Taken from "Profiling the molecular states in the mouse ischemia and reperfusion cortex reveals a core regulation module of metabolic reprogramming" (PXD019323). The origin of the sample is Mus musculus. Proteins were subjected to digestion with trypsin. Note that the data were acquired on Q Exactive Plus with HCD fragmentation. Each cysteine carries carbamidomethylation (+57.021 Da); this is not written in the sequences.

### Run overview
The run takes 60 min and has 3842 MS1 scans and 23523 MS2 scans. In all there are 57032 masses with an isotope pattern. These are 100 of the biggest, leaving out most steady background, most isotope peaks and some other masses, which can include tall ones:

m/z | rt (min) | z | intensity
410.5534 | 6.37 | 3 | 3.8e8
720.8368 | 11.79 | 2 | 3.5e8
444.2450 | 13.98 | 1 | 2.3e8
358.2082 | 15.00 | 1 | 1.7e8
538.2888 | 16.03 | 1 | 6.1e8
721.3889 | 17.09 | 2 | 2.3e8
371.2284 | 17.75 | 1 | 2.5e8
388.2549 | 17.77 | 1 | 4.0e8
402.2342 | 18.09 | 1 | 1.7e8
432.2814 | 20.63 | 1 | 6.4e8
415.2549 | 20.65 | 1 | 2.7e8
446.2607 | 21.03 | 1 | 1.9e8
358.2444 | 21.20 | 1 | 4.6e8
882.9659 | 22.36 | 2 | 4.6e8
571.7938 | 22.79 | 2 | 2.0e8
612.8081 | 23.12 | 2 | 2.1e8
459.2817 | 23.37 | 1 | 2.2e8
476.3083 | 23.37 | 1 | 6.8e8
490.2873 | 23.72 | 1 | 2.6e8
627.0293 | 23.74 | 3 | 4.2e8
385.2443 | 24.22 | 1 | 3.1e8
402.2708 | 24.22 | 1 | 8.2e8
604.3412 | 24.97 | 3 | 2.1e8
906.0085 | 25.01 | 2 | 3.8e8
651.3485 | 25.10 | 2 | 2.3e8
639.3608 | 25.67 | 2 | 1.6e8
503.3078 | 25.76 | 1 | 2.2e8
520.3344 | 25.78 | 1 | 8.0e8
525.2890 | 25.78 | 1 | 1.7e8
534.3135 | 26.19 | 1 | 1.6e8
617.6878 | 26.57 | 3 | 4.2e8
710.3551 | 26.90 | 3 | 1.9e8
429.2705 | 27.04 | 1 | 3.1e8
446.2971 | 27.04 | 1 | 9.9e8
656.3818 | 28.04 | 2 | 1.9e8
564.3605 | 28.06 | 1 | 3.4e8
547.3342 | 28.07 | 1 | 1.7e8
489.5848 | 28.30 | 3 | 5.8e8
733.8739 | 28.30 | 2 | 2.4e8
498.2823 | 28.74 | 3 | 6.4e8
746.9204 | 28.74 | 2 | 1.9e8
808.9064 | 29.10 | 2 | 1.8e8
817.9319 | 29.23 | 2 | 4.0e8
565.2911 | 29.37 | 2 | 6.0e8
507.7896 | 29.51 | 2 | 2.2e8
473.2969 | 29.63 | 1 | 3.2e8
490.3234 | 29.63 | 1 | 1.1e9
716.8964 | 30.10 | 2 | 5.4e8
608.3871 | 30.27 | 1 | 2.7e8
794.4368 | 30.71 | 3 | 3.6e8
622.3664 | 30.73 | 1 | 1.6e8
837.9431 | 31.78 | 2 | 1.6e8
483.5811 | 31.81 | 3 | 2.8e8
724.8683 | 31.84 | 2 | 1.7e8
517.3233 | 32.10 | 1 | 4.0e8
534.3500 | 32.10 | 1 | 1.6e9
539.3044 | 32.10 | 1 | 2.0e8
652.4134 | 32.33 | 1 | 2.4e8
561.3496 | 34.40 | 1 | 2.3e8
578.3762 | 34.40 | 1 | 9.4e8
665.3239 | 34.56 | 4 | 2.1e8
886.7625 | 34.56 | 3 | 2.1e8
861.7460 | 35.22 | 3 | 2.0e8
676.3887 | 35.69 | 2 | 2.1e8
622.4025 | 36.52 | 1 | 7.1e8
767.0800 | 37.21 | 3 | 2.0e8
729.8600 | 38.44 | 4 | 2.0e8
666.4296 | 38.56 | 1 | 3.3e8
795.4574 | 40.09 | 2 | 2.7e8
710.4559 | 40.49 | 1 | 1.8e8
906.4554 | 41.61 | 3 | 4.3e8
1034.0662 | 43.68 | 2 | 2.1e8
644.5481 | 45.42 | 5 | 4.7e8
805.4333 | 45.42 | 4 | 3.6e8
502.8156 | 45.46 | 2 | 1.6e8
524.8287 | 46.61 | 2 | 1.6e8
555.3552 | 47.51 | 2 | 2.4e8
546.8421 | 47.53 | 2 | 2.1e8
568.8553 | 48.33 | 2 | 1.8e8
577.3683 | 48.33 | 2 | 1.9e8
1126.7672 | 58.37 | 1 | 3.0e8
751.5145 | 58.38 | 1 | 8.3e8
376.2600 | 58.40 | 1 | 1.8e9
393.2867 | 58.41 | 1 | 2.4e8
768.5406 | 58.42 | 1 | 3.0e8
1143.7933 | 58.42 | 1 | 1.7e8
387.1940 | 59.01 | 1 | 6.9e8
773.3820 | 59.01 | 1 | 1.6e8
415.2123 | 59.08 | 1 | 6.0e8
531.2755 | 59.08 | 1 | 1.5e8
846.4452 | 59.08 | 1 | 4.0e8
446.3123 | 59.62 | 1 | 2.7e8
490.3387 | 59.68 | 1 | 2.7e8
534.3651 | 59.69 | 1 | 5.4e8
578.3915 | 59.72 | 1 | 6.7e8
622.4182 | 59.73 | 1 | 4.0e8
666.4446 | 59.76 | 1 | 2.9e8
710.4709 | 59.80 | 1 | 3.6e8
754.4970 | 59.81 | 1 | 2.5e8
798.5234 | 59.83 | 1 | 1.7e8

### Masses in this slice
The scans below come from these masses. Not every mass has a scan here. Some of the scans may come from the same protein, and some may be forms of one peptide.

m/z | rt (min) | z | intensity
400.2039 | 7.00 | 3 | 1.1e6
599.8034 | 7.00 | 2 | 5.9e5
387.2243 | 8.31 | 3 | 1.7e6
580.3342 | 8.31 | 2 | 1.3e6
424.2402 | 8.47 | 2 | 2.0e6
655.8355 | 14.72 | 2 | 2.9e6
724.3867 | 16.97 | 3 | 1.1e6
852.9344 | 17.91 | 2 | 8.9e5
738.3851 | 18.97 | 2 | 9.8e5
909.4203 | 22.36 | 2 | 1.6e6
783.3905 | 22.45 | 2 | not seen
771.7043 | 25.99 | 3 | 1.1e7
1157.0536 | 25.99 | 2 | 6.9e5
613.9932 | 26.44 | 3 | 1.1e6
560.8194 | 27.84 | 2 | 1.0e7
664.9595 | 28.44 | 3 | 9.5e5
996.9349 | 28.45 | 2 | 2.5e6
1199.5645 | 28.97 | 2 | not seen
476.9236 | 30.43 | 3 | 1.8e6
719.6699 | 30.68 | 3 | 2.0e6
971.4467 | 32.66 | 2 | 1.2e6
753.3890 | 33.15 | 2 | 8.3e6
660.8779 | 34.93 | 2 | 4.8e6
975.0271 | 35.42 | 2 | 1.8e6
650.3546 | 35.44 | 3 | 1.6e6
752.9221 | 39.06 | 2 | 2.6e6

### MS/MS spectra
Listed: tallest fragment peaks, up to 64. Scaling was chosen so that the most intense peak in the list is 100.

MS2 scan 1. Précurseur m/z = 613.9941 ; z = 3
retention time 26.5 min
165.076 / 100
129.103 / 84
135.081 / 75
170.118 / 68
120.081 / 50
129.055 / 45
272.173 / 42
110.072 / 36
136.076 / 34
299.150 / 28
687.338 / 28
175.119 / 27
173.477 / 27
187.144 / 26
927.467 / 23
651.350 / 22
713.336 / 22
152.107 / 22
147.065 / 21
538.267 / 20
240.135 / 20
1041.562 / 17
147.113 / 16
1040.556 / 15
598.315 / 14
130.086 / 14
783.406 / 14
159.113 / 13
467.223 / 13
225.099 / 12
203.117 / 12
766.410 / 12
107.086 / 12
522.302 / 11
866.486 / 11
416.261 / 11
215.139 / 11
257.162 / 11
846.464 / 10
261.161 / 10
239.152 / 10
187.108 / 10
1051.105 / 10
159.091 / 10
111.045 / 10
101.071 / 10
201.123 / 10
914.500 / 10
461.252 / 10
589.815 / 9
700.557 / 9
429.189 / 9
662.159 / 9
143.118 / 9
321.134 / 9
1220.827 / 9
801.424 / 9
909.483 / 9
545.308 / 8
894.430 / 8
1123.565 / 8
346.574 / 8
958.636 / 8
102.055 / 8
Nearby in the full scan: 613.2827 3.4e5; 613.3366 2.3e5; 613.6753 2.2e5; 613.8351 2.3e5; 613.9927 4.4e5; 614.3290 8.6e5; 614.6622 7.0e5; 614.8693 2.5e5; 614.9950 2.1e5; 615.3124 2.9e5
Call: KQSVEDILK(hib)DHWQK (90%)
Peak identities: 101.07 = immonium Q, 102.06 = immonium E, 110.07 = immonium H, 120.08 = b2-18(2+), 129.10 = y1-18, 130.09 = y1-17, 147.11 = y1, 159.09 = immonium W, 239.15 = b2-18, 240.14 = b2-17, 257.16 = b2, 461.25 = y3, 467.22 = internal K(hib)DH, 598.32 = y4, 687.34 = b6, 713.34 = y5, 783.41 = b12(2+), 927.47 = y6, 1040.56 = y7, 1041.56 = y7 13C

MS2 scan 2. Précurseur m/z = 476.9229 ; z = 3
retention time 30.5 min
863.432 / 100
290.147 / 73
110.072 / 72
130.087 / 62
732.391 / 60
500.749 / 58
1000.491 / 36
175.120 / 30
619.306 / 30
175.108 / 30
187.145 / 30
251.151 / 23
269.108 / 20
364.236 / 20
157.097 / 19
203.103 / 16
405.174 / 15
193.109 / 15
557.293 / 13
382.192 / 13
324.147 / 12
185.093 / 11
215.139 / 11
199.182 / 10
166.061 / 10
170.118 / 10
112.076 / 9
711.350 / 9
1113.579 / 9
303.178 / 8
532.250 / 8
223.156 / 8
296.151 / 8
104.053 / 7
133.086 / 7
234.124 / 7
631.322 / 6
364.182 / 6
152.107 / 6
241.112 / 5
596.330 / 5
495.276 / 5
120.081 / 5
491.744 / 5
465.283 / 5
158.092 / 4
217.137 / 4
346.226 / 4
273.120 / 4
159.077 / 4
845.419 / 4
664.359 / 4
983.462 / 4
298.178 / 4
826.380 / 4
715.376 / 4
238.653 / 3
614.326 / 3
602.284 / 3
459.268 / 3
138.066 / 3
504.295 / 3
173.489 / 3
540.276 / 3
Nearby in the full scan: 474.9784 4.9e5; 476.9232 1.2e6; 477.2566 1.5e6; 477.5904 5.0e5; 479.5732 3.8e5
Call: TTLLHMLK(hib)DDR (90%)
Peak identities: 104.05 = immonium M, 110.07 = immonium H, 158.09 = y1-17, 175.11 = a2, 175.12 = y1, 185.09 = b2-18, 187.15 = internal TL-28, 203.10 = b2, 215.14 = internal TL, 223.16 = internal LH-28, 241.11 = internal HM-28, 251.15 = internal LH, 269.11 = internal HM, 273.12 = y2-17, 290.15 = y2, 298.18 = b3-18, 364.24 = internal LLH, 382.19 = internal LHM, 405.17 = y3, 459.27 = internal MLK(hib), 465.28 = internal TLLH, 491.74 = y7-18(2+), 495.28 = internal LLHM, 500.75 = y7(2+), 557.29 = y8(2+), 602.28 = y4-17, 619.31 = y4, 664.36 = y10(2+), 732.39 = y5, 845.42 = y6-18, 863.43 = y6, 983.46 = y7-17, 1000.49 = y7, 1113.58 = y8

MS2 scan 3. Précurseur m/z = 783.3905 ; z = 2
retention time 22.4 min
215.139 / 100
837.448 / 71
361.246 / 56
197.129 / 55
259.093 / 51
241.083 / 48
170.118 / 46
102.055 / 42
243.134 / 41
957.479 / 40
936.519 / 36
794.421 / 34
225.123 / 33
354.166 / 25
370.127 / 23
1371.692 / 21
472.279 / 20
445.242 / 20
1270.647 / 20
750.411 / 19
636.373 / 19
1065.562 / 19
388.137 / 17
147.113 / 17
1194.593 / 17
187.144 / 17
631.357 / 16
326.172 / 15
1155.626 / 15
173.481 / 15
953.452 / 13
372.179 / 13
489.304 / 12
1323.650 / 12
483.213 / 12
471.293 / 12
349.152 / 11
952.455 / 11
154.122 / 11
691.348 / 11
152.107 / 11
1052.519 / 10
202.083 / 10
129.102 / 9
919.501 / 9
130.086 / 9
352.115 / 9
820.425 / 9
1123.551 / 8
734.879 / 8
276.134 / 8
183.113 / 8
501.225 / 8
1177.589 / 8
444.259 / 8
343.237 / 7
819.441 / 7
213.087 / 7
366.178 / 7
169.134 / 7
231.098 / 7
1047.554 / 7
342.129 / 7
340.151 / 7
Call: ELEEEVSNFQK(hib)K (90%)
Peak identities: 102.06 = a1, 129.10 = y1-18, 130.09 = y1-17, 147.11 = y1, 202.08 = internal SN, 215.14 = a2, 225.12 = b2-18, 231.10 = internal EE-28, 241.08 = internal EE-18, 243.13 = b2, 259.09 = internal EE, 276.13 = internal FQ, 343.24 = y2-18, 349.15 = internal SNF, 354.17 = b3-18, 361.25 = y2, 370.13 = internal EEE-18, 372.18 = b3, 388.14 = internal EEE, 471.29 = y3-18, 472.28 = y3-17, 483.21 = b4-18, 489.30 = y3, 501.23 = b4, 636.37 = y4, 750.41 = y5, 819.44 = y6-18, 820.43 = y6-17, 837.45 = y6, 919.50 = y7-17, 936.52 = y7, 1047.55 = y8-18, 1065.56 = y8, 1177.59 = y9-17, 1194.59 = y9, 1323.65 = y10

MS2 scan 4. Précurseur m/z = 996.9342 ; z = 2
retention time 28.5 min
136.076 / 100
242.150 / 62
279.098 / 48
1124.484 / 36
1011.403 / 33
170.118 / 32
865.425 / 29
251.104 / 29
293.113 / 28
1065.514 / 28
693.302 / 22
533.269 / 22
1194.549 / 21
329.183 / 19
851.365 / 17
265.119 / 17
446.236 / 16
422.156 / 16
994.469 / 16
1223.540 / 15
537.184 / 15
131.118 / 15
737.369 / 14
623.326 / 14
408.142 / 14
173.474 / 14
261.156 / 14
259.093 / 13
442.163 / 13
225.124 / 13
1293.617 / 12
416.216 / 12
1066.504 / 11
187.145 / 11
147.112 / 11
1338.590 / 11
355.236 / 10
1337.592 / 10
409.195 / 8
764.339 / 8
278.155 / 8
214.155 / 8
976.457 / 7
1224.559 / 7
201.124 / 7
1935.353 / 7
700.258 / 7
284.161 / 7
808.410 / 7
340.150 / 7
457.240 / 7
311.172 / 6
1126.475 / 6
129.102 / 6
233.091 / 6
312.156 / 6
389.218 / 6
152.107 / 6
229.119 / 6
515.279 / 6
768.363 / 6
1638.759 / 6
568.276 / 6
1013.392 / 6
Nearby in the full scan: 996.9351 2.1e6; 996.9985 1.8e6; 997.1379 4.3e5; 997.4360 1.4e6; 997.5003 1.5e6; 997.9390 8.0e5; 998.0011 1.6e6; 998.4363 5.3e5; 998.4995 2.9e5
Call: YDYEEVEAEGANK(hib)MMK (90%)
Peak identities: 129.10 = y1-18, 136.08 = immonium Y, 147.11 = y1, 251.10 = a2, 278.16 = y2, 279.10 = b2, 408.14 = internal DYE, 409.20 = y3, 422.16 = internal YEE, 442.16 = b3, 457.24 = internal GANK(hib), 537.18 = internal DYEE, 623.33 = y4, 737.37 = y5, 808.41 = y6, 865.43 = y7, 976.46 = y8-18, 994.47 = y8, 1065.51 = y9, 1194.55 = y10, 1293.62 = y11

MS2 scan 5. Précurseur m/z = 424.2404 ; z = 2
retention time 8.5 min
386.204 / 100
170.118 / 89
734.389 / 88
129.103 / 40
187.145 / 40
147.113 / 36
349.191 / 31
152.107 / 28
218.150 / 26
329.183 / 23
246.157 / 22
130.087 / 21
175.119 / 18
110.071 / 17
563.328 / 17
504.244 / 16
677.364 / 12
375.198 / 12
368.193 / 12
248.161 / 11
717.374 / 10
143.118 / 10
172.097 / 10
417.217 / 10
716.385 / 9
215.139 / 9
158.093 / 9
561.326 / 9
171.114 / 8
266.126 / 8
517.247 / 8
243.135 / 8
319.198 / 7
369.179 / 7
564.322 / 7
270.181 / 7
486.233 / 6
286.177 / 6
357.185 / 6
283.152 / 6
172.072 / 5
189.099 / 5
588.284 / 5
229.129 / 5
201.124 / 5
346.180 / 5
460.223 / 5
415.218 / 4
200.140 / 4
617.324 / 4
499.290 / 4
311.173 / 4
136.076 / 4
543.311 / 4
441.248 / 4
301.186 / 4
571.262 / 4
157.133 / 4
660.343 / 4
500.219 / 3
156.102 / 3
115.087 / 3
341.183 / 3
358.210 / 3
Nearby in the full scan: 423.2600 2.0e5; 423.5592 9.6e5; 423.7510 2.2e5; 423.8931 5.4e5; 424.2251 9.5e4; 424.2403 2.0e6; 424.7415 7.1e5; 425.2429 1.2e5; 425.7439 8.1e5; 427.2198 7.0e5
Call: IGNK(hib)MAK (90%)
Peak identities: 129.10 = y1-18, 130.09 = y1-17, 143.12 = a2, 147.11 = y1, 171.11 = b2, 200.14 = y2-18, 201.12 = y2-17, 218.15 = y2, 349.19 = y3, 386.20 = internal GNK(hib), 417.22 = internal K(hib)MA, 460.22 = internal NK(hib)M, 499.29 = b4, 517.25 = internal GNK(hib)M, 563.33 = y4, 660.34 = y5-17, 677.36 = y5, 734.39 = y6

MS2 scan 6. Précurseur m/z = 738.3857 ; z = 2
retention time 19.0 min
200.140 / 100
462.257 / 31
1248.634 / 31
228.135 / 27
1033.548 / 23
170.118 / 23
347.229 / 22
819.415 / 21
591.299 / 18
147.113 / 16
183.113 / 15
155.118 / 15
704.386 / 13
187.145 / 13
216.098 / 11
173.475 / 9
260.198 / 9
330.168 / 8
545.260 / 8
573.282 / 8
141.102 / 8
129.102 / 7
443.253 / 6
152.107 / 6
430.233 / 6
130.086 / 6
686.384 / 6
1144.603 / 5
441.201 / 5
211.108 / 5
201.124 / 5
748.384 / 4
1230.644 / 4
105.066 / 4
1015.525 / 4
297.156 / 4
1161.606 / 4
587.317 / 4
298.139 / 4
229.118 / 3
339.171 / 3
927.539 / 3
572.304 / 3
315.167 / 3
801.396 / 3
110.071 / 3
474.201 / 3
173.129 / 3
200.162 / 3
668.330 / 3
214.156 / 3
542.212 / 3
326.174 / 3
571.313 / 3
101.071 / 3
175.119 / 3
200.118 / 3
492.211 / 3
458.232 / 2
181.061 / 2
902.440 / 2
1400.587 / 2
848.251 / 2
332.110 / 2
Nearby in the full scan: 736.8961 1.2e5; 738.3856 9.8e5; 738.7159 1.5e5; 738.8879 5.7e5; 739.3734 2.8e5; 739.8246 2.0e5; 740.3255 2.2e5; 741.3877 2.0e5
Call: NISQK(hib)DIEDSIK (90%)
Peak identities: 101.07 = immonium Q, 129.10 = y1-18, 130.09 = y1-17, 147.11 = y1, 173.13 = internal IS-28, 183.11 = internal IS-18, 200.14 = a2, 201.12 = internal IS, 211.11 = b2-17, 216.10 = internal SQ, 228.14 = b2, 229.12 = internal DI, 260.20 = y2, 297.16 = b3-18, 298.14 = b3-17, 315.17 = b3, 330.17 = internal K(hib)D, 332.11 = internal EDS, 347.23 = y3, 430.23 = internal SQK(hib), 443.25 = internal K(hib)DI, 462.26 = y4, 545.26 = internal SQK(hib)D, 571.31 = internal QK(hib)DI, 572.30 = y9-18(2+), 591.30 = y5, 704.39 = y6, 801.40 = y7-18, 819.42 = y7, 1015.53 = y8-18, 1033.55 = y8, 1161.61 = y9, 1248.63 = y10

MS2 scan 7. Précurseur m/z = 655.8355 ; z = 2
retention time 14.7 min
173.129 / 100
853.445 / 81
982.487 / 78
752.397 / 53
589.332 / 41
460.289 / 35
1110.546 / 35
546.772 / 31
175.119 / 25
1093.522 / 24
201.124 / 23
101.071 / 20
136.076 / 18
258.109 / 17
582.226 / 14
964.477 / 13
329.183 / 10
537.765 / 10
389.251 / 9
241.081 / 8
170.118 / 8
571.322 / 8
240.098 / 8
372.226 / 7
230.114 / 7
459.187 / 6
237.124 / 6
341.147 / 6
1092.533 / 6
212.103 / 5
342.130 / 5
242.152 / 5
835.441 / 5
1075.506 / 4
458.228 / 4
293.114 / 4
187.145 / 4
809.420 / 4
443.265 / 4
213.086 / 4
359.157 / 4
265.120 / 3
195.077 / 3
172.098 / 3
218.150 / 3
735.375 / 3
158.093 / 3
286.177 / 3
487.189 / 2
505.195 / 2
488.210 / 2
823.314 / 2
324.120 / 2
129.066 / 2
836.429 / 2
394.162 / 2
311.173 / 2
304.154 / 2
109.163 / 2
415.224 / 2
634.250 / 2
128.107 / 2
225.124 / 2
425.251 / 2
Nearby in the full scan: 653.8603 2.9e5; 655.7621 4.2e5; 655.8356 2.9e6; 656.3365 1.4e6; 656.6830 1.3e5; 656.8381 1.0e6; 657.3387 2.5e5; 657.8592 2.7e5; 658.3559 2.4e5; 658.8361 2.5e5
Call: SLQETYEAK(hib)R (90%)
Peak identities: 101.07 = immonium Q, 136.08 = immonium Y, 158.09 = y1-17, 173.13 = a2, 175.12 = y1, 201.12 = b2, 230.11 = internal QE-28, 237.12 = internal TY-28, 240.10 = internal QE-18, 242.15 = internal LQ, 258.11 = internal QE, 265.12 = internal TY, 286.18 = internal AK(hib), 293.11 = internal YE, 311.17 = b3-18, 329.18 = b3, 341.15 = internal QET-18, 359.16 = internal QET, 372.23 = y2-17, 389.25 = y2, 394.16 = internal ETY, 443.27 = y3-17, 458.23 = b4, 460.29 = y3, 546.77 = y8-18(2+), 571.32 = y4-18, 589.33 = y4, 735.38 = y5-17, 752.40 = y5, 835.44 = y6-18, 853.45 = y6, 964.48 = y7-18, 982.49 = y7, 1092.53 = y8-18, 1093.52 = y8-17, 1110.55 = y8

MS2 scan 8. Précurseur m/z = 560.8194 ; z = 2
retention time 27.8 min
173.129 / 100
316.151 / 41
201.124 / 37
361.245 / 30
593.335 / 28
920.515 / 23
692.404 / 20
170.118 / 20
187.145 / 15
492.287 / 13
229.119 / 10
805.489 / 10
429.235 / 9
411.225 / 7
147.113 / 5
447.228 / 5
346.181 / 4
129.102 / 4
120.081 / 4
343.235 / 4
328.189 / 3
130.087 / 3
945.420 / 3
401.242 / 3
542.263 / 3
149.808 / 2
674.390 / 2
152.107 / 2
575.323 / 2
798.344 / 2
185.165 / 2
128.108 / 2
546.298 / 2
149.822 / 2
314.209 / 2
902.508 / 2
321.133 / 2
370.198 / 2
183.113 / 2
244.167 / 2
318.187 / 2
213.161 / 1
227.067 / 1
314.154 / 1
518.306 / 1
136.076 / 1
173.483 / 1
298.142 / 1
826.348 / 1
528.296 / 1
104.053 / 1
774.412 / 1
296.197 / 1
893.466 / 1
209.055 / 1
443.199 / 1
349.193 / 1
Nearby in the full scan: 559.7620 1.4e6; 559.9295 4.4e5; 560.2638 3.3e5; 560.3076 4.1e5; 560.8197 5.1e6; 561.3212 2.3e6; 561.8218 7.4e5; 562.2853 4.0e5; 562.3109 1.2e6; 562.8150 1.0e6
Call: SLDLVTMK(hib)K (90%)
Peak identities: 104.05 = immonium M, 129.10 = y1-18, 130.09 = y1-17, 147.11 = y1, 173.13 = a2, 183.11 = b2-18, 185.17 = internal LV-28, 201.12 = b2, 213.16 = internal LV, 229.12 = internal LD, 296.20 = internal LVT-18, 298.14 = b3-18, 314.21 = internal LVT, 316.15 = b3, 318.19 = internal MK(hib)-28, 328.19 = internal DLV, 343.24 = y2-18, 346.18 = internal MK(hib), 361.25 = y2, 401.24 = a4, 411.23 = b4-18, 429.24 = b4, 447.23 = internal TMK(hib), 492.29 = y3, 546.30 = internal VTMK(hib), 575.32 = y4-18, 593.34 = y4, 674.39 = y5-18, 692.40 = y5, 805.49 = y6, 902.51 = y7-18, 920.52 = y7

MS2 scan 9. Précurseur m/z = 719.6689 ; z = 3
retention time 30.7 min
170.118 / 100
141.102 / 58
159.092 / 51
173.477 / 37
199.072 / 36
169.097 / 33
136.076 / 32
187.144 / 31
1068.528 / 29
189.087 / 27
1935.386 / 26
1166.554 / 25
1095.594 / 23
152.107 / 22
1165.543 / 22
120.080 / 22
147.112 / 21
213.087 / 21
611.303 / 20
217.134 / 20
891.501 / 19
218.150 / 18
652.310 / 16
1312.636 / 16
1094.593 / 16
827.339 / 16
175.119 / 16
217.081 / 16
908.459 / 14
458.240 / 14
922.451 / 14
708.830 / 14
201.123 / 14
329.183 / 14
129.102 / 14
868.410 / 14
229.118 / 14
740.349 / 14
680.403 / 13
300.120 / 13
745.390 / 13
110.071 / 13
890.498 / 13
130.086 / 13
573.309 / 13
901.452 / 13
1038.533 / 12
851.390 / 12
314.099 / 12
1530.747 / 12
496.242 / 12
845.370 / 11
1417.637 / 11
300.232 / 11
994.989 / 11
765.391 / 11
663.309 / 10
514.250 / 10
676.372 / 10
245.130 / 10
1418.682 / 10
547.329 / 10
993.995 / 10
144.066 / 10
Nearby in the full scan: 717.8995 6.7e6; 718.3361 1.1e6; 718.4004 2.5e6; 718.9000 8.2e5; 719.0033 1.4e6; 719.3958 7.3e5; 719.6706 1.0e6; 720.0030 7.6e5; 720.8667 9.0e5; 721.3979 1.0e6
Call: DTDPDSK(hib)PFSLQETYEAK (40%); something else (60%)
Peak identities: 120.08 = immonium F, 129.10 = y1-18, 130.09 = y1-17, 136.08 = immonium Y, 147.11 = y1, 189.09 = a2, 199.07 = b2-18, 201.12 = y2-17, 217.08 = b2, 218.15 = y2, 300.12 = internal PDS, 314.10 = b3-18, 329.18 = y3-18, 514.25 = internal PDSK(hib), 611.30 = y5, 740.35 = y6, 827.34 = b7-18, 851.39 = y7-17, 868.41 = y7, 1068.53 = y9, 1312.64 = y11, 1417.64 = b12

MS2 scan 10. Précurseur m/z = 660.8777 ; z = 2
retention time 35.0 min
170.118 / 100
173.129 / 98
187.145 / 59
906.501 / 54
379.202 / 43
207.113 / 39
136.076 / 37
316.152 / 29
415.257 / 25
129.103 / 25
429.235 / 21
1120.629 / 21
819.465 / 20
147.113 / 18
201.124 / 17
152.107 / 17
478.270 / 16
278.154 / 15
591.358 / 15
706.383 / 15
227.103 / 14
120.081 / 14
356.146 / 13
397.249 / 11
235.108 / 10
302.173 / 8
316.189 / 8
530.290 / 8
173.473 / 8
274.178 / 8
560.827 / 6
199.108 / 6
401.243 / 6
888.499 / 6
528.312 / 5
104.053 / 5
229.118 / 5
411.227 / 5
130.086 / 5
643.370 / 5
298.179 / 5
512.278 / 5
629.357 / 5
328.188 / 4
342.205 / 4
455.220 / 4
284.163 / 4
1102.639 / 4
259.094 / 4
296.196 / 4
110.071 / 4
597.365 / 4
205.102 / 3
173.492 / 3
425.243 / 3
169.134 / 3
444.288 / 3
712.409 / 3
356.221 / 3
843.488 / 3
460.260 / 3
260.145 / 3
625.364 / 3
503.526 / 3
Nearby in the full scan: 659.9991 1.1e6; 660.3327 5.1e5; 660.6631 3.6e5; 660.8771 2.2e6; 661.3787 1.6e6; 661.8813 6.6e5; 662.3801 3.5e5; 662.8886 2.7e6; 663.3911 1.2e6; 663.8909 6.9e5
Call: SLK(hib)SLDLVTMK (90%)
Peak identities: 104.05 = immonium M, 129.10 = y1-18, 130.09 = y1-17, 147.11 = y1, 173.13 = a2, 201.12 = b2, 229.12 = internal LD, 260.15 = y2-18, 274.18 = internal K(hib)S-28, 278.15 = y2, 284.16 = internal K(hib)S-18, 302.17 = internal K(hib)S, 316.15 = internal SLD, 328.19 = internal DLV, 342.21 = internal LDL, 379.20 = y3, 397.25 = b3-18, 415.26 = b3, 429.24 = internal SLDL, 460.26 = y4-18, 478.27 = y4, 591.36 = y5, 597.37 = b5-18, 706.38 = y6, 819.47 = y7, 843.49 = b7, 906.50 = y8, 1120.63 = y9

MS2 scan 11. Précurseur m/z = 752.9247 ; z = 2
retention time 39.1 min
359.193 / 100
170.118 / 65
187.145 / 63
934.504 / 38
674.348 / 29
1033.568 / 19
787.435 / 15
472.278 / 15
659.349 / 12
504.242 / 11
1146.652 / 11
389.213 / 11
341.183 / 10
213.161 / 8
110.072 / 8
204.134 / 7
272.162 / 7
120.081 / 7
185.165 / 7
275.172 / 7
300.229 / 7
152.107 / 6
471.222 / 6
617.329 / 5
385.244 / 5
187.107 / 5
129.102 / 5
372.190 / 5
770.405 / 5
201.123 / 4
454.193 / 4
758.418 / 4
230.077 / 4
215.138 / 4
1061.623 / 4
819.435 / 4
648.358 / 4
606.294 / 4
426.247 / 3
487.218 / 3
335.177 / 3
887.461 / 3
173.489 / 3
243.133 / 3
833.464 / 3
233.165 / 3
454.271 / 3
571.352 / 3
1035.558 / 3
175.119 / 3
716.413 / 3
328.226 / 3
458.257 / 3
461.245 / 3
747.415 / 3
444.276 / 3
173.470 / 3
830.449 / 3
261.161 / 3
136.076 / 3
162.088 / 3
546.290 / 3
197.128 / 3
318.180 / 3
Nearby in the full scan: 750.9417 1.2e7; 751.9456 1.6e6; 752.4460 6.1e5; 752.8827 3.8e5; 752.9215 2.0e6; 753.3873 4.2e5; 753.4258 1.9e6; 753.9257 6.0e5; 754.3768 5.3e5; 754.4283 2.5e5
Call: SGK(hib)LVFLGLDNAGK (90%)
Peak identities: 120.08 = immonium F, 129.10 = y1-18, 185.17 = internal LV-28, 187.11 = y2-17, 204.13 = y2, 213.16 = internal LV, 230.08 = internal DN, 233.17 = internal FL-28, 261.16 = internal FL, 272.16 = internal GK(hib), 275.17 = y3, 300.23 = internal K(hib)L-28, 318.18 = internal FLG, 328.23 = internal K(hib)L, 341.18 = b3-18, 359.19 = b3, 372.19 = y4-17, 385.24 = internal GK(hib)L, 389.21 = y4, 454.27 = b4-18, 472.28 = b4, 487.22 = y5-17, 504.24 = y5, 571.35 = b5, 617.33 = y6, 674.35 = y7, 770.41 = y8-17, 787.44 = y8, 934.50 = y9, 1033.57 = y10, 1146.65 = y11

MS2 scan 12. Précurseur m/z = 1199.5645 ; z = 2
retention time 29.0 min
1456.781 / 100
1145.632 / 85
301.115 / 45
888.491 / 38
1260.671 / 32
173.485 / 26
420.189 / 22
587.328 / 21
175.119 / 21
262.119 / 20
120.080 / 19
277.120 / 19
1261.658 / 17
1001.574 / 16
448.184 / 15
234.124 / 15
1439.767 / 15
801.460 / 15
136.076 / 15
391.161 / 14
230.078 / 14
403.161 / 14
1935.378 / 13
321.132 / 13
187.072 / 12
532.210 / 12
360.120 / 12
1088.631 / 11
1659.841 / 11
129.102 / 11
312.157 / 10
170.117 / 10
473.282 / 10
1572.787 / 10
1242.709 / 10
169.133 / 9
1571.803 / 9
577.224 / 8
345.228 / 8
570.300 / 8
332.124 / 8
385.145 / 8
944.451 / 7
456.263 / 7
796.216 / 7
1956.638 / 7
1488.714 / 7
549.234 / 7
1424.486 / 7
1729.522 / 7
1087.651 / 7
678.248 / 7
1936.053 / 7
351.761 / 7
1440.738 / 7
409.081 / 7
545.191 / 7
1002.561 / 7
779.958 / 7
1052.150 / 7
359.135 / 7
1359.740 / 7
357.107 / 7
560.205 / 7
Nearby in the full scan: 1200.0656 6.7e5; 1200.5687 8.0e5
Call: ADNFEYSDPVDGSISK(hib)NQGLR (90%)
Peak identities: 120.08 = immonium F, 136.08 = immonium Y, 175.12 = y1, 187.07 = b2, 230.08 = internal DN, 234.12 = internal NF-28, 262.12 = internal NF, 277.12 = internal FE, 301.12 = b3, 312.16 = internal DPV, 345.23 = y3, 391.16 = internal NFE, 420.19 = a4, 448.18 = b4, 456.26 = y4-17, 473.28 = y4, 549.23 = a5, 560.21 = b5-17, 570.30 = y5-17, 577.22 = b5, 587.33 = y5, 801.46 = y6, 888.49 = y7, 1001.57 = y8, 1145.63 = y10, 1260.67 = y11, 1359.74 = y12, 1439.77 = y13-17, 1456.78 = y13, 1571.80 = y14

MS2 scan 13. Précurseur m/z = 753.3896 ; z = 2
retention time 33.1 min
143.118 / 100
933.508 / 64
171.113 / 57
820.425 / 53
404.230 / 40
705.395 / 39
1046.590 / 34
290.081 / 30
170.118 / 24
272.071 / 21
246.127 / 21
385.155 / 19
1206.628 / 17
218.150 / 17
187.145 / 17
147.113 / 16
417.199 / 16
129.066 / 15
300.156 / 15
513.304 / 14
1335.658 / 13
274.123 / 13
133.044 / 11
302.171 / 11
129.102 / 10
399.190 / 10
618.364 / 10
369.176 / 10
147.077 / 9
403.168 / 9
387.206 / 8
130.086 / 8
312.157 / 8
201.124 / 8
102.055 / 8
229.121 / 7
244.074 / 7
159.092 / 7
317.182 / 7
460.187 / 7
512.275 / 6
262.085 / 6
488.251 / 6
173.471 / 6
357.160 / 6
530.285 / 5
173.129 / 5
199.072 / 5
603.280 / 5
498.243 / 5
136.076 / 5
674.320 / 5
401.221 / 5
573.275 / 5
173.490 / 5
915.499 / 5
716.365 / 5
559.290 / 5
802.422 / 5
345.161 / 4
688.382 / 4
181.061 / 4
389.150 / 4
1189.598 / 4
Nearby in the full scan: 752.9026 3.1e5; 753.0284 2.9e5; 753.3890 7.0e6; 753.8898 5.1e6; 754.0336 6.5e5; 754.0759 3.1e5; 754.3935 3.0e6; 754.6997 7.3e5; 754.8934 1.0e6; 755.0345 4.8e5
Call: AVECLLDSK(hib)WAK (90%)
Peak identities: 102.06 = immonium E, 129.10 = y1-18, 130.09 = y1-17, 133.04 = immonium C(cam), 143.12 = a2, 147.11 = y1, 159.09 = immonium W, 171.11 = b2, 201.12 = y2-17, 218.15 = y2, 229.12 = internal VE, 246.13 = internal CL-28, 262.09 = internal EC-28, 272.07 = internal EC-18, 274.12 = internal CL, 290.08 = internal EC, 300.16 = b3, 302.17 = internal SK(hib), 385.16 = internal ECL-18, 387.21 = y3-17, 389.15 = internal VEC, 399.19 = internal DSK(hib)-18, 401.22 = internal K(hib)W, 403.17 = internal ECL, 404.23 = y3, 417.20 = internal DSK(hib), 460.19 = b4, 488.25 = internal SK(hib)W, 530.29 = internal LDSK(hib), 559.29 = internal SK(hib)WA, 573.28 = b5, 603.28 = internal DSK(hib)W, 618.36 = y4, 705.40 = y5, 820.43 = y6, 915.50 = y7-18, 933.51 = y7, 1046.59 = y8, 1189.60 = y9-17, 1206.63 = y9, 1335.66 = y10

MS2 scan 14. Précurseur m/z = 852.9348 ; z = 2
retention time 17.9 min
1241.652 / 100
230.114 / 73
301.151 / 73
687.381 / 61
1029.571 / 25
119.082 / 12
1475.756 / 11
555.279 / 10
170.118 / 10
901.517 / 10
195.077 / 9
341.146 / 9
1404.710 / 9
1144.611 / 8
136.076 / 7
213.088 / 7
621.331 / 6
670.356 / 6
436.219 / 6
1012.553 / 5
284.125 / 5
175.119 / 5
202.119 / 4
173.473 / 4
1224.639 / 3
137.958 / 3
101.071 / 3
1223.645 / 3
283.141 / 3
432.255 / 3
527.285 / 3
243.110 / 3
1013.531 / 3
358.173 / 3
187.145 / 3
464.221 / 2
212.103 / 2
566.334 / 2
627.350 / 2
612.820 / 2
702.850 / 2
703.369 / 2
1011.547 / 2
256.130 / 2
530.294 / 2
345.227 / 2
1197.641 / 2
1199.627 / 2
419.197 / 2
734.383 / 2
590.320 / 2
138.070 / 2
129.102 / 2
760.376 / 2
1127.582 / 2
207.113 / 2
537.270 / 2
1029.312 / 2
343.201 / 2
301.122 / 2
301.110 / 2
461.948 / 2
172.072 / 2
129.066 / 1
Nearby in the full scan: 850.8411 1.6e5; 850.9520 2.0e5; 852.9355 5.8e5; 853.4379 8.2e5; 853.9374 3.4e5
Call: TQAYPDQK(hib)PGTSGLR (90%)
Peak identities: 101.07 = immonium Q, 136.08 = immonium Y, 175.12 = y1, 202.12 = a2, 212.10 = b2-18, 213.09 = b2-17, 230.11 = b2, 256.13 = internal PGT, 283.14 = b3-18, 284.13 = b3-17, 301.15 = b3, 341.15 = internal PDQ, 343.20 = internal QK(hib), 345.23 = y3, 432.26 = y4, 436.22 = a4, 464.22 = b4, 555.28 = internal PDQK(hib), 590.32 = y6, 612.82 = y11-17(2+), 621.33 = y11(2+), 670.36 = y7-17, 687.38 = y7, 702.85 = y12(2+), 901.52 = y8, 1011.55 = y9-18, 1012.55 = y9-17, 1029.57 = y9, 1127.58 = y10-17, 1144.61 = y10, 1223.65 = y11-18, 1224.64 = y11-17, 1241.65 = y11, 1404.71 = y12, 1475.76 = y13

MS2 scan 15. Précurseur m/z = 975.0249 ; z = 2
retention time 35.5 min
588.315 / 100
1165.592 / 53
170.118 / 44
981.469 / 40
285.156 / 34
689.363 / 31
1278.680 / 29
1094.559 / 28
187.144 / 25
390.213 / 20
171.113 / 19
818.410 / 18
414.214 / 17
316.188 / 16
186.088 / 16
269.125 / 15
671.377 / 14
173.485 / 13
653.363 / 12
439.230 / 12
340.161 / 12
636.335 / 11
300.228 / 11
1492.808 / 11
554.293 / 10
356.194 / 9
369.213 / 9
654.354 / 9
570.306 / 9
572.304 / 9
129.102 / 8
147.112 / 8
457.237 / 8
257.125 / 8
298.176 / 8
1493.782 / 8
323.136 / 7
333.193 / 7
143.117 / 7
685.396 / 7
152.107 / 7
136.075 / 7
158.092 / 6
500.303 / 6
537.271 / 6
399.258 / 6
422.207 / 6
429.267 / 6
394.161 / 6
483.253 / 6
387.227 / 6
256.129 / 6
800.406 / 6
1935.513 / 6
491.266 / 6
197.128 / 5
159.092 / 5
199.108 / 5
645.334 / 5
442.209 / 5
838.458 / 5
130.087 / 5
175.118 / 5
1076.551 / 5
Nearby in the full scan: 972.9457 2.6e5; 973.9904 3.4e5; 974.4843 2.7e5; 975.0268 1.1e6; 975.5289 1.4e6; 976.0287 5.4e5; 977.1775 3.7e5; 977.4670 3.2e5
Call: VANATK(hib)IALYETPTGWK (90%)
Peak identities: 129.10 = y1-18, 130.09 = y1-17, 136.08 = immonium Y, 143.12 = a2, 147.11 = y1, 158.09 = internal AN-28, 159.09 = immonium W, 171.11 = b2, 186.09 = internal AN, 199.11 = internal TP, 256.13 = internal PTG, 257.13 = internal ANA, 285.16 = b3, 298.18 = internal TK(hib)-18, 316.19 = internal TK(hib), 333.19 = y2, 356.19 = b4, 369.21 = internal ATK(hib)-18, 387.23 = internal ATK(hib), 390.21 = y3, 394.16 = internal YET, 399.26 = internal K(hib)IA, 439.23 = b5-18, 442.21 = internal PTGW, 457.24 = b5, 491.27 = y4, 570.31 = y5-18, 588.32 = y5, 653.36 = b6-18, 654.35 = b6-17, 671.38 = b6, 689.36 = y6, 800.41 = y7-18, 818.41 = y7, 838.46 = b8-17, 981.47 = y8, 1076.55 = y9-18, 1094.56 = y9, 1165.59 = y10, 1278.68 = y11, 1492.81 = y12

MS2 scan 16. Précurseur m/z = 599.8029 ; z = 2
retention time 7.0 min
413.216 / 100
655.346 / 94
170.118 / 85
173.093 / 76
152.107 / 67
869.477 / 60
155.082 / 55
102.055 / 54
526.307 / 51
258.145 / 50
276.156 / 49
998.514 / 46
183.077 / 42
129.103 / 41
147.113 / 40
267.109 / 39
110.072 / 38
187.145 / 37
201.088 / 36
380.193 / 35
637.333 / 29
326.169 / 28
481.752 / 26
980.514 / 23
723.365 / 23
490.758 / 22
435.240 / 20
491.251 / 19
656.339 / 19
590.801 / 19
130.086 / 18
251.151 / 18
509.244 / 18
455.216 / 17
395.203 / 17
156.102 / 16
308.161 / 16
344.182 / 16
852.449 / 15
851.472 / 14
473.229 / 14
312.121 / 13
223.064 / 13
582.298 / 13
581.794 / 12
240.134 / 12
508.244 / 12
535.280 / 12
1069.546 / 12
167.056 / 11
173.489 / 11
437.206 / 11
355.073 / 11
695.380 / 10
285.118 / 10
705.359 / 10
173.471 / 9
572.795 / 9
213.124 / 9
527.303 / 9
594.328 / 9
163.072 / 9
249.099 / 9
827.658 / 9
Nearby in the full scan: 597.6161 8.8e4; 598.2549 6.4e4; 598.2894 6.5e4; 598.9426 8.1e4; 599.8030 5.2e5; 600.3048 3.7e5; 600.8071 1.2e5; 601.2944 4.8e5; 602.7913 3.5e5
Call: EAEK(hib)ELHEK (90%)
Peak identities: 102.06 = a1, 110.07 = immonium H, 129.10 = y1-18, 130.09 = y1-17, 147.11 = y1, 173.09 = a2, 183.08 = b2-18, 201.09 = b2, 249.10 = internal HE-18, 251.15 = internal LH, 258.15 = y2-18, 267.11 = internal HE, 276.16 = y2, 312.12 = b3-18, 326.17 = internal EK(hib)-18, 344.18 = internal EK(hib), 380.19 = internal ELH, 395.20 = y3-18, 413.22 = y3, 435.24 = y6(2+), 455.22 = internal EK(hib)E-18, 473.23 = internal EK(hib)E, 490.76 = y7-18(2+), 491.25 = y7-17(2+), 526.31 = y4, 535.28 = y8(2+), 590.80 = p-18(2+), 594.33 = internal K(hib)ELH, 637.33 = y5-18, 655.35 = y5, 851.47 = y6-18, 852.45 = y6-17, 869.48 = y6, 980.51 = y7-18, 998.51 = y7, 1069.55 = y8

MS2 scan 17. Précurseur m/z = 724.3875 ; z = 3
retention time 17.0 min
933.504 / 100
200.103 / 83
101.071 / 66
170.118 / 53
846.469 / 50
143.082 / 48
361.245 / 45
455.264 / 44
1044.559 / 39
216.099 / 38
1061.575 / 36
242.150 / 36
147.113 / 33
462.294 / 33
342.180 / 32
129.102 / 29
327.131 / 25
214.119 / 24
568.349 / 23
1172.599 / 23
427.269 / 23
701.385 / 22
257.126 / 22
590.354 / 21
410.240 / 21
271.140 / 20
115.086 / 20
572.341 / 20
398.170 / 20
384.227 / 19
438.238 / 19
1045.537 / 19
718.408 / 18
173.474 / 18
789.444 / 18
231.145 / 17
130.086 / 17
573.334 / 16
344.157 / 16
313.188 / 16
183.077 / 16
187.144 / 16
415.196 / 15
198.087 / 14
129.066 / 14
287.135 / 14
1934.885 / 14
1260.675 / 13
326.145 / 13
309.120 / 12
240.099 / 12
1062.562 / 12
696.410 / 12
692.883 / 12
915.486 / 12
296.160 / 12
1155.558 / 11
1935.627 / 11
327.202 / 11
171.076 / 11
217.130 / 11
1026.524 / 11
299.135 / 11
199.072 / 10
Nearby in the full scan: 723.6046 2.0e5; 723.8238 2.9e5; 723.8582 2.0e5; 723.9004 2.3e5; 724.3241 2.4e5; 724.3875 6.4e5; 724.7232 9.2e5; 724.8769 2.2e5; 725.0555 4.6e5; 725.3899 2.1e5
Call: AAAQLLQSQAQQSGAQQTK(hib)K (90%)
Peak identities: 101.07 = immonium Q, 115.09 = a2, 129.07 = internal GA, 129.10 = y1-18, 130.09 = y1-17, 143.08 = b2, 147.11 = y1, 198.09 = internal QS-18, 200.10 = internal AQ, 214.12 = b3, 216.10 = internal QS, 242.15 = internal QL, 257.13 = internal QQ, 271.14 = internal AAQ, 287.14 = internal SQA, 313.19 = internal AQL, 326.15 = internal QSQ-18, 342.18 = b4, 344.16 = internal QSQ, 361.25 = y2, 384.23 = internal AAQL, 415.20 = internal QSQA, 427.27 = a5, 438.24 = b5-17, 455.26 = b5, 462.29 = y3, 568.35 = b6, 572.34 = y4-18, 573.33 = y4-17, 590.35 = y4, 696.41 = b7, 701.39 = y5-17, 718.41 = y5, 789.44 = y6, 846.47 = y7, 915.49 = y16(2+), 933.50 = y8, 1061.58 = y9, 1172.60 = y10-17, 1260.68 = y11

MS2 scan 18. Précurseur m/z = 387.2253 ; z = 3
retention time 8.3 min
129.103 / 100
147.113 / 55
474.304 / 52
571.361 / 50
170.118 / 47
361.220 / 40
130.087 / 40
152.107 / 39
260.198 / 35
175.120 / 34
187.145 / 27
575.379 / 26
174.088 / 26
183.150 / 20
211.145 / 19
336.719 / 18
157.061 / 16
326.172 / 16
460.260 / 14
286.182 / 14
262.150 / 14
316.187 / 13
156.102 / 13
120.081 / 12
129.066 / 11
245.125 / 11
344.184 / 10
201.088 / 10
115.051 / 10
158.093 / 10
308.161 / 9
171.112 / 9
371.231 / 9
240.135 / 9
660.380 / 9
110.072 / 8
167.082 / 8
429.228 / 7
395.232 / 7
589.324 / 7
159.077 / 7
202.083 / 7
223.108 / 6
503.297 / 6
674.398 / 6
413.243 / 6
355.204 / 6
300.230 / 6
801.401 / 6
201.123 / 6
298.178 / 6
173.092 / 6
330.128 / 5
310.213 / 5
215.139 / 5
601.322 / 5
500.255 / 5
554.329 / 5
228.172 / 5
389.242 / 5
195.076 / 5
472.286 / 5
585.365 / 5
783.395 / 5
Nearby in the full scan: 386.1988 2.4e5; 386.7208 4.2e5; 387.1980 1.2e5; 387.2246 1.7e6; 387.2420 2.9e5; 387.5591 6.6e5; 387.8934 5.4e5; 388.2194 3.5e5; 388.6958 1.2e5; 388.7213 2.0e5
Call: VKEK(hib)EAELK (90%)
Peak identities: 129.10 = y1-18, 130.09 = y1-17, 147.11 = y1, 211.15 = b2-17, 228.17 = b2, 260.20 = y2, 371.23 = y3-18, 389.24 = y3, 554.33 = b4-17, 589.32 = y5

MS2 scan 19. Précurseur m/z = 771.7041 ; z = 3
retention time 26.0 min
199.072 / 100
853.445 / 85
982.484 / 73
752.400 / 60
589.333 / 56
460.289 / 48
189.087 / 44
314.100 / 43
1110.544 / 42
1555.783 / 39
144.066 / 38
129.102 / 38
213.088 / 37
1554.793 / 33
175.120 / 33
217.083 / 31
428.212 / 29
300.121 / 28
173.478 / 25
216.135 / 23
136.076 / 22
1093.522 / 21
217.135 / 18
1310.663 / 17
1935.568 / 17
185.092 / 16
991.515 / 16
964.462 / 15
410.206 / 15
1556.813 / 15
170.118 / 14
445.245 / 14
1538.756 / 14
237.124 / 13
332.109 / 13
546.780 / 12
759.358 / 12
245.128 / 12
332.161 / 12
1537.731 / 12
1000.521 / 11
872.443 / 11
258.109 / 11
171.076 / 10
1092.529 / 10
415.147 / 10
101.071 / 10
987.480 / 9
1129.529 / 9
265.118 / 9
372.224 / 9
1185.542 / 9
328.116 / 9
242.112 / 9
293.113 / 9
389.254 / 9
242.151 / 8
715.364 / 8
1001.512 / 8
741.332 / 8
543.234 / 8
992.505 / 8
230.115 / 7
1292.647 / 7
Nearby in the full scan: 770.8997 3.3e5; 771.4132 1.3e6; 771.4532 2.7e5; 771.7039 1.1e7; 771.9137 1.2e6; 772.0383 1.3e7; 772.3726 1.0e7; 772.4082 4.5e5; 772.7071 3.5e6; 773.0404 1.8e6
Against scan 7, the neutral mass is about 1002.43 Da heavier. Recurring here: that scan's y1, y2, y3, y4, y5, y6, y7 and y8.
Call: DTDPDSKPFSLQETYEAK(hib)R (90%)
Peak identities: 101.07 = immonium Q, 136.08 = immonium Y, 175.12 = y1, 185.09 = internal DP-28, 189.09 = a2, 199.07 = b2-18, 213.09 = internal DP, 216.14 = internal SK, 217.08 = b2, 217.14 = internal PF-28, 230.12 = internal QE-28, 237.12 = internal TY-28, 242.15 = internal LQ, 245.13 = internal PF, 258.11 = internal QE, 265.12 = internal TY, 293.11 = internal YE, 300.12 = internal PDS, 314.10 = b3-18, 328.12 = internal DPD, 332.11 = b3, 332.16 = internal PFS, 372.22 = y2-17, 389.25 = y2, 415.15 = internal DPDS, 445.25 = internal PFSL, 460.29 = y3, 546.78 = y8-18(2+), 589.33 = y4, 752.40 = y5, 853.45 = y6, 982.48 = y7, 1092.53 = y8-18, 1093.52 = y8-17, 1110.54 = y8, 1185.54 = b11-18, 1292.65 = y10-18, 1310.66 = y10, 1554.79 = y12

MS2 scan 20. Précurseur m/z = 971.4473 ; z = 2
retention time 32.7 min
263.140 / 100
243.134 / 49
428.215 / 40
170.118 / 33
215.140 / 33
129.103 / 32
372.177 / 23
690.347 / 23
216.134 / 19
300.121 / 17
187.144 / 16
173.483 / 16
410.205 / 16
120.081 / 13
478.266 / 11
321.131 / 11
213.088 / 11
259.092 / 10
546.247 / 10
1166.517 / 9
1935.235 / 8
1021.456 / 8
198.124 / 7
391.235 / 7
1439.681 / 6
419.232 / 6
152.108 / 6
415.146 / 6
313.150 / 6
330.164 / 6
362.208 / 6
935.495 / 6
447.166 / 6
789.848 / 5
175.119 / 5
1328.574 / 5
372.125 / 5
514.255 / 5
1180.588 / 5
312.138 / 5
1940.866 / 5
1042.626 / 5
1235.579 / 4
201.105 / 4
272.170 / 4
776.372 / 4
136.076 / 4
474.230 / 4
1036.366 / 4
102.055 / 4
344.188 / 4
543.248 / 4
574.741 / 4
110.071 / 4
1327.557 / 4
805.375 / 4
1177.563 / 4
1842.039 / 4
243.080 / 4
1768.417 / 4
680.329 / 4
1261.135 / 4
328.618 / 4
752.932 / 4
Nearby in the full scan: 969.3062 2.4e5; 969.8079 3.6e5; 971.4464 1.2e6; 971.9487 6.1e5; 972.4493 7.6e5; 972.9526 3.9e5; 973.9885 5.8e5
Call: LEEMGFK(hib)DTDPDSKPF (90%)
Peak identities: 102.06 = immonium E, 120.08 = immonium F, 198.12 = internal SK-18, 213.09 = internal DP, 215.14 = a2, 216.13 = internal SK, 243.13 = b2, 259.09 = internal EE, 263.14 = y2, 300.12 = internal PDS, 330.16 = internal K(hib)D, 362.21 = internal FK(hib), 372.18 = b3, 391.24 = y3, 415.15 = internal DPDS, 419.23 = internal GFK(hib), 428.22 = internal PDSK, 478.27 = y4, 690.35 = y6, 805.38 = y7, 1021.46 = y9, 1235.58 = y10, 1439.68 = y12

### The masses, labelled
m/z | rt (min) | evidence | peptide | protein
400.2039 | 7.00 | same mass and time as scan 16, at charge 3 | EAEK(hib)ELHEK | Septin11 (or a close relative)
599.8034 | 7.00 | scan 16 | EAEK(hib)ELHEK | Septin11 (or a close relative)
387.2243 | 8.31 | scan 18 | VKEK(hib)EAELK | Septin11 (or a close relative)
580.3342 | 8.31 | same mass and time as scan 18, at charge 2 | VKEK(hib)EAELK | Septin11 (or a close relative)
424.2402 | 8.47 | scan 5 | IGNK(hib)MAK | Septin11
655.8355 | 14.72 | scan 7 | SLQETYEAK(hib)R | Septin11 (or a close relative)
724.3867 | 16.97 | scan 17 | AAAQLLQSQAQQSGAQQTK(hib)K | Septin11
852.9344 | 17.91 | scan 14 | TQAYPDQK(hib)PGTSGLR | Pgm1
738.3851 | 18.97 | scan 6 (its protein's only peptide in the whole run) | NISQK(hib)DIEDSIK | Anxa3 (rests on one peptide)
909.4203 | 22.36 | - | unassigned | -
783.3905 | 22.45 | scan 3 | ELEEEVSNFQK(hib)K | Septin11
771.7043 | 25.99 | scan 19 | DTDPDSKPFSLQETYEAK(hib)R | Septin11 (or a close relative)
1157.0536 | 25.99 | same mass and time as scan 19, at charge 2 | DTDPDSKPFSLQETYEAK(hib)R | Septin11 (or a close relative)
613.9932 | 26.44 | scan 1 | KQSVEDILK(hib)DHWQK | Pgm1
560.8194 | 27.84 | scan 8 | SLDLVTMK(hib)K | Septin11 (or a close relative)
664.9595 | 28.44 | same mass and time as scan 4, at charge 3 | YDYEEVEAEGANK(hib)MMK | Pgm1
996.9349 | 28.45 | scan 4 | YDYEEVEAEGANK(hib)MMK | Pgm1
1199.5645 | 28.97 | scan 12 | ADNFEYSDPVDGSISK(hib)NQGLR | Pgm1
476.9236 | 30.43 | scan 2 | TTLLHMLK(hib)DDR | Sar1a
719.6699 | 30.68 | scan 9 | DTDPDSK(hib)PFSLQETYEAK (only a guess) | Septin11 (or a close relative), if the peptide is right
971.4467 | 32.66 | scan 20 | LEEMGFK(hib)DTDPDSKPF | Septin11 (or a close relative)
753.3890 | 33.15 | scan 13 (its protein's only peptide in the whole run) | AVECLLDSK(hib)WAK | Sec62 (rests on one peptide)
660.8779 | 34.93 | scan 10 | SLK(hib)SLDLVTMK | Septin11 (or a close relative)
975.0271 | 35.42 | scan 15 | VANATK(hib)IALYETPTGWK | Pgm1
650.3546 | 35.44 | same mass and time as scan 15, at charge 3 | VANATK(hib)IALYETPTGWK | Pgm1
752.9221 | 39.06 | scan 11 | SGK(hib)LVFLGLDNAGK | Sar1a (or a close relative)

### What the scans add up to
- Scans 1, 4, 12, 14 and 15: 5 peptides of Phosphoglucomutase-1 (Pgm1, Q9D0F9). These scans cover residues 9-23, 344-360, 406-419, 428-443 and 471-491 of its 562 residues.
- Scans 2 and 11: 2 peptides of small monomeric GTPase (Sar1a, Q99JZ4). These scans cover residues 25-49 of its 198 residues. 1 of the peptides could also come from a close relative.
- Scans 3, 5, 7, 8, 10, 16, 17, 18, 19 and 20: 10 peptides of Septin-11 (Septin11, Q8C1B7). These scans cover residues 160-171, 245-251, 302-327, 349-366, 387-398 and 400-419 of its 431 residues. 7 of the peptides could also come from a close relative. Scan 9 may belong here too.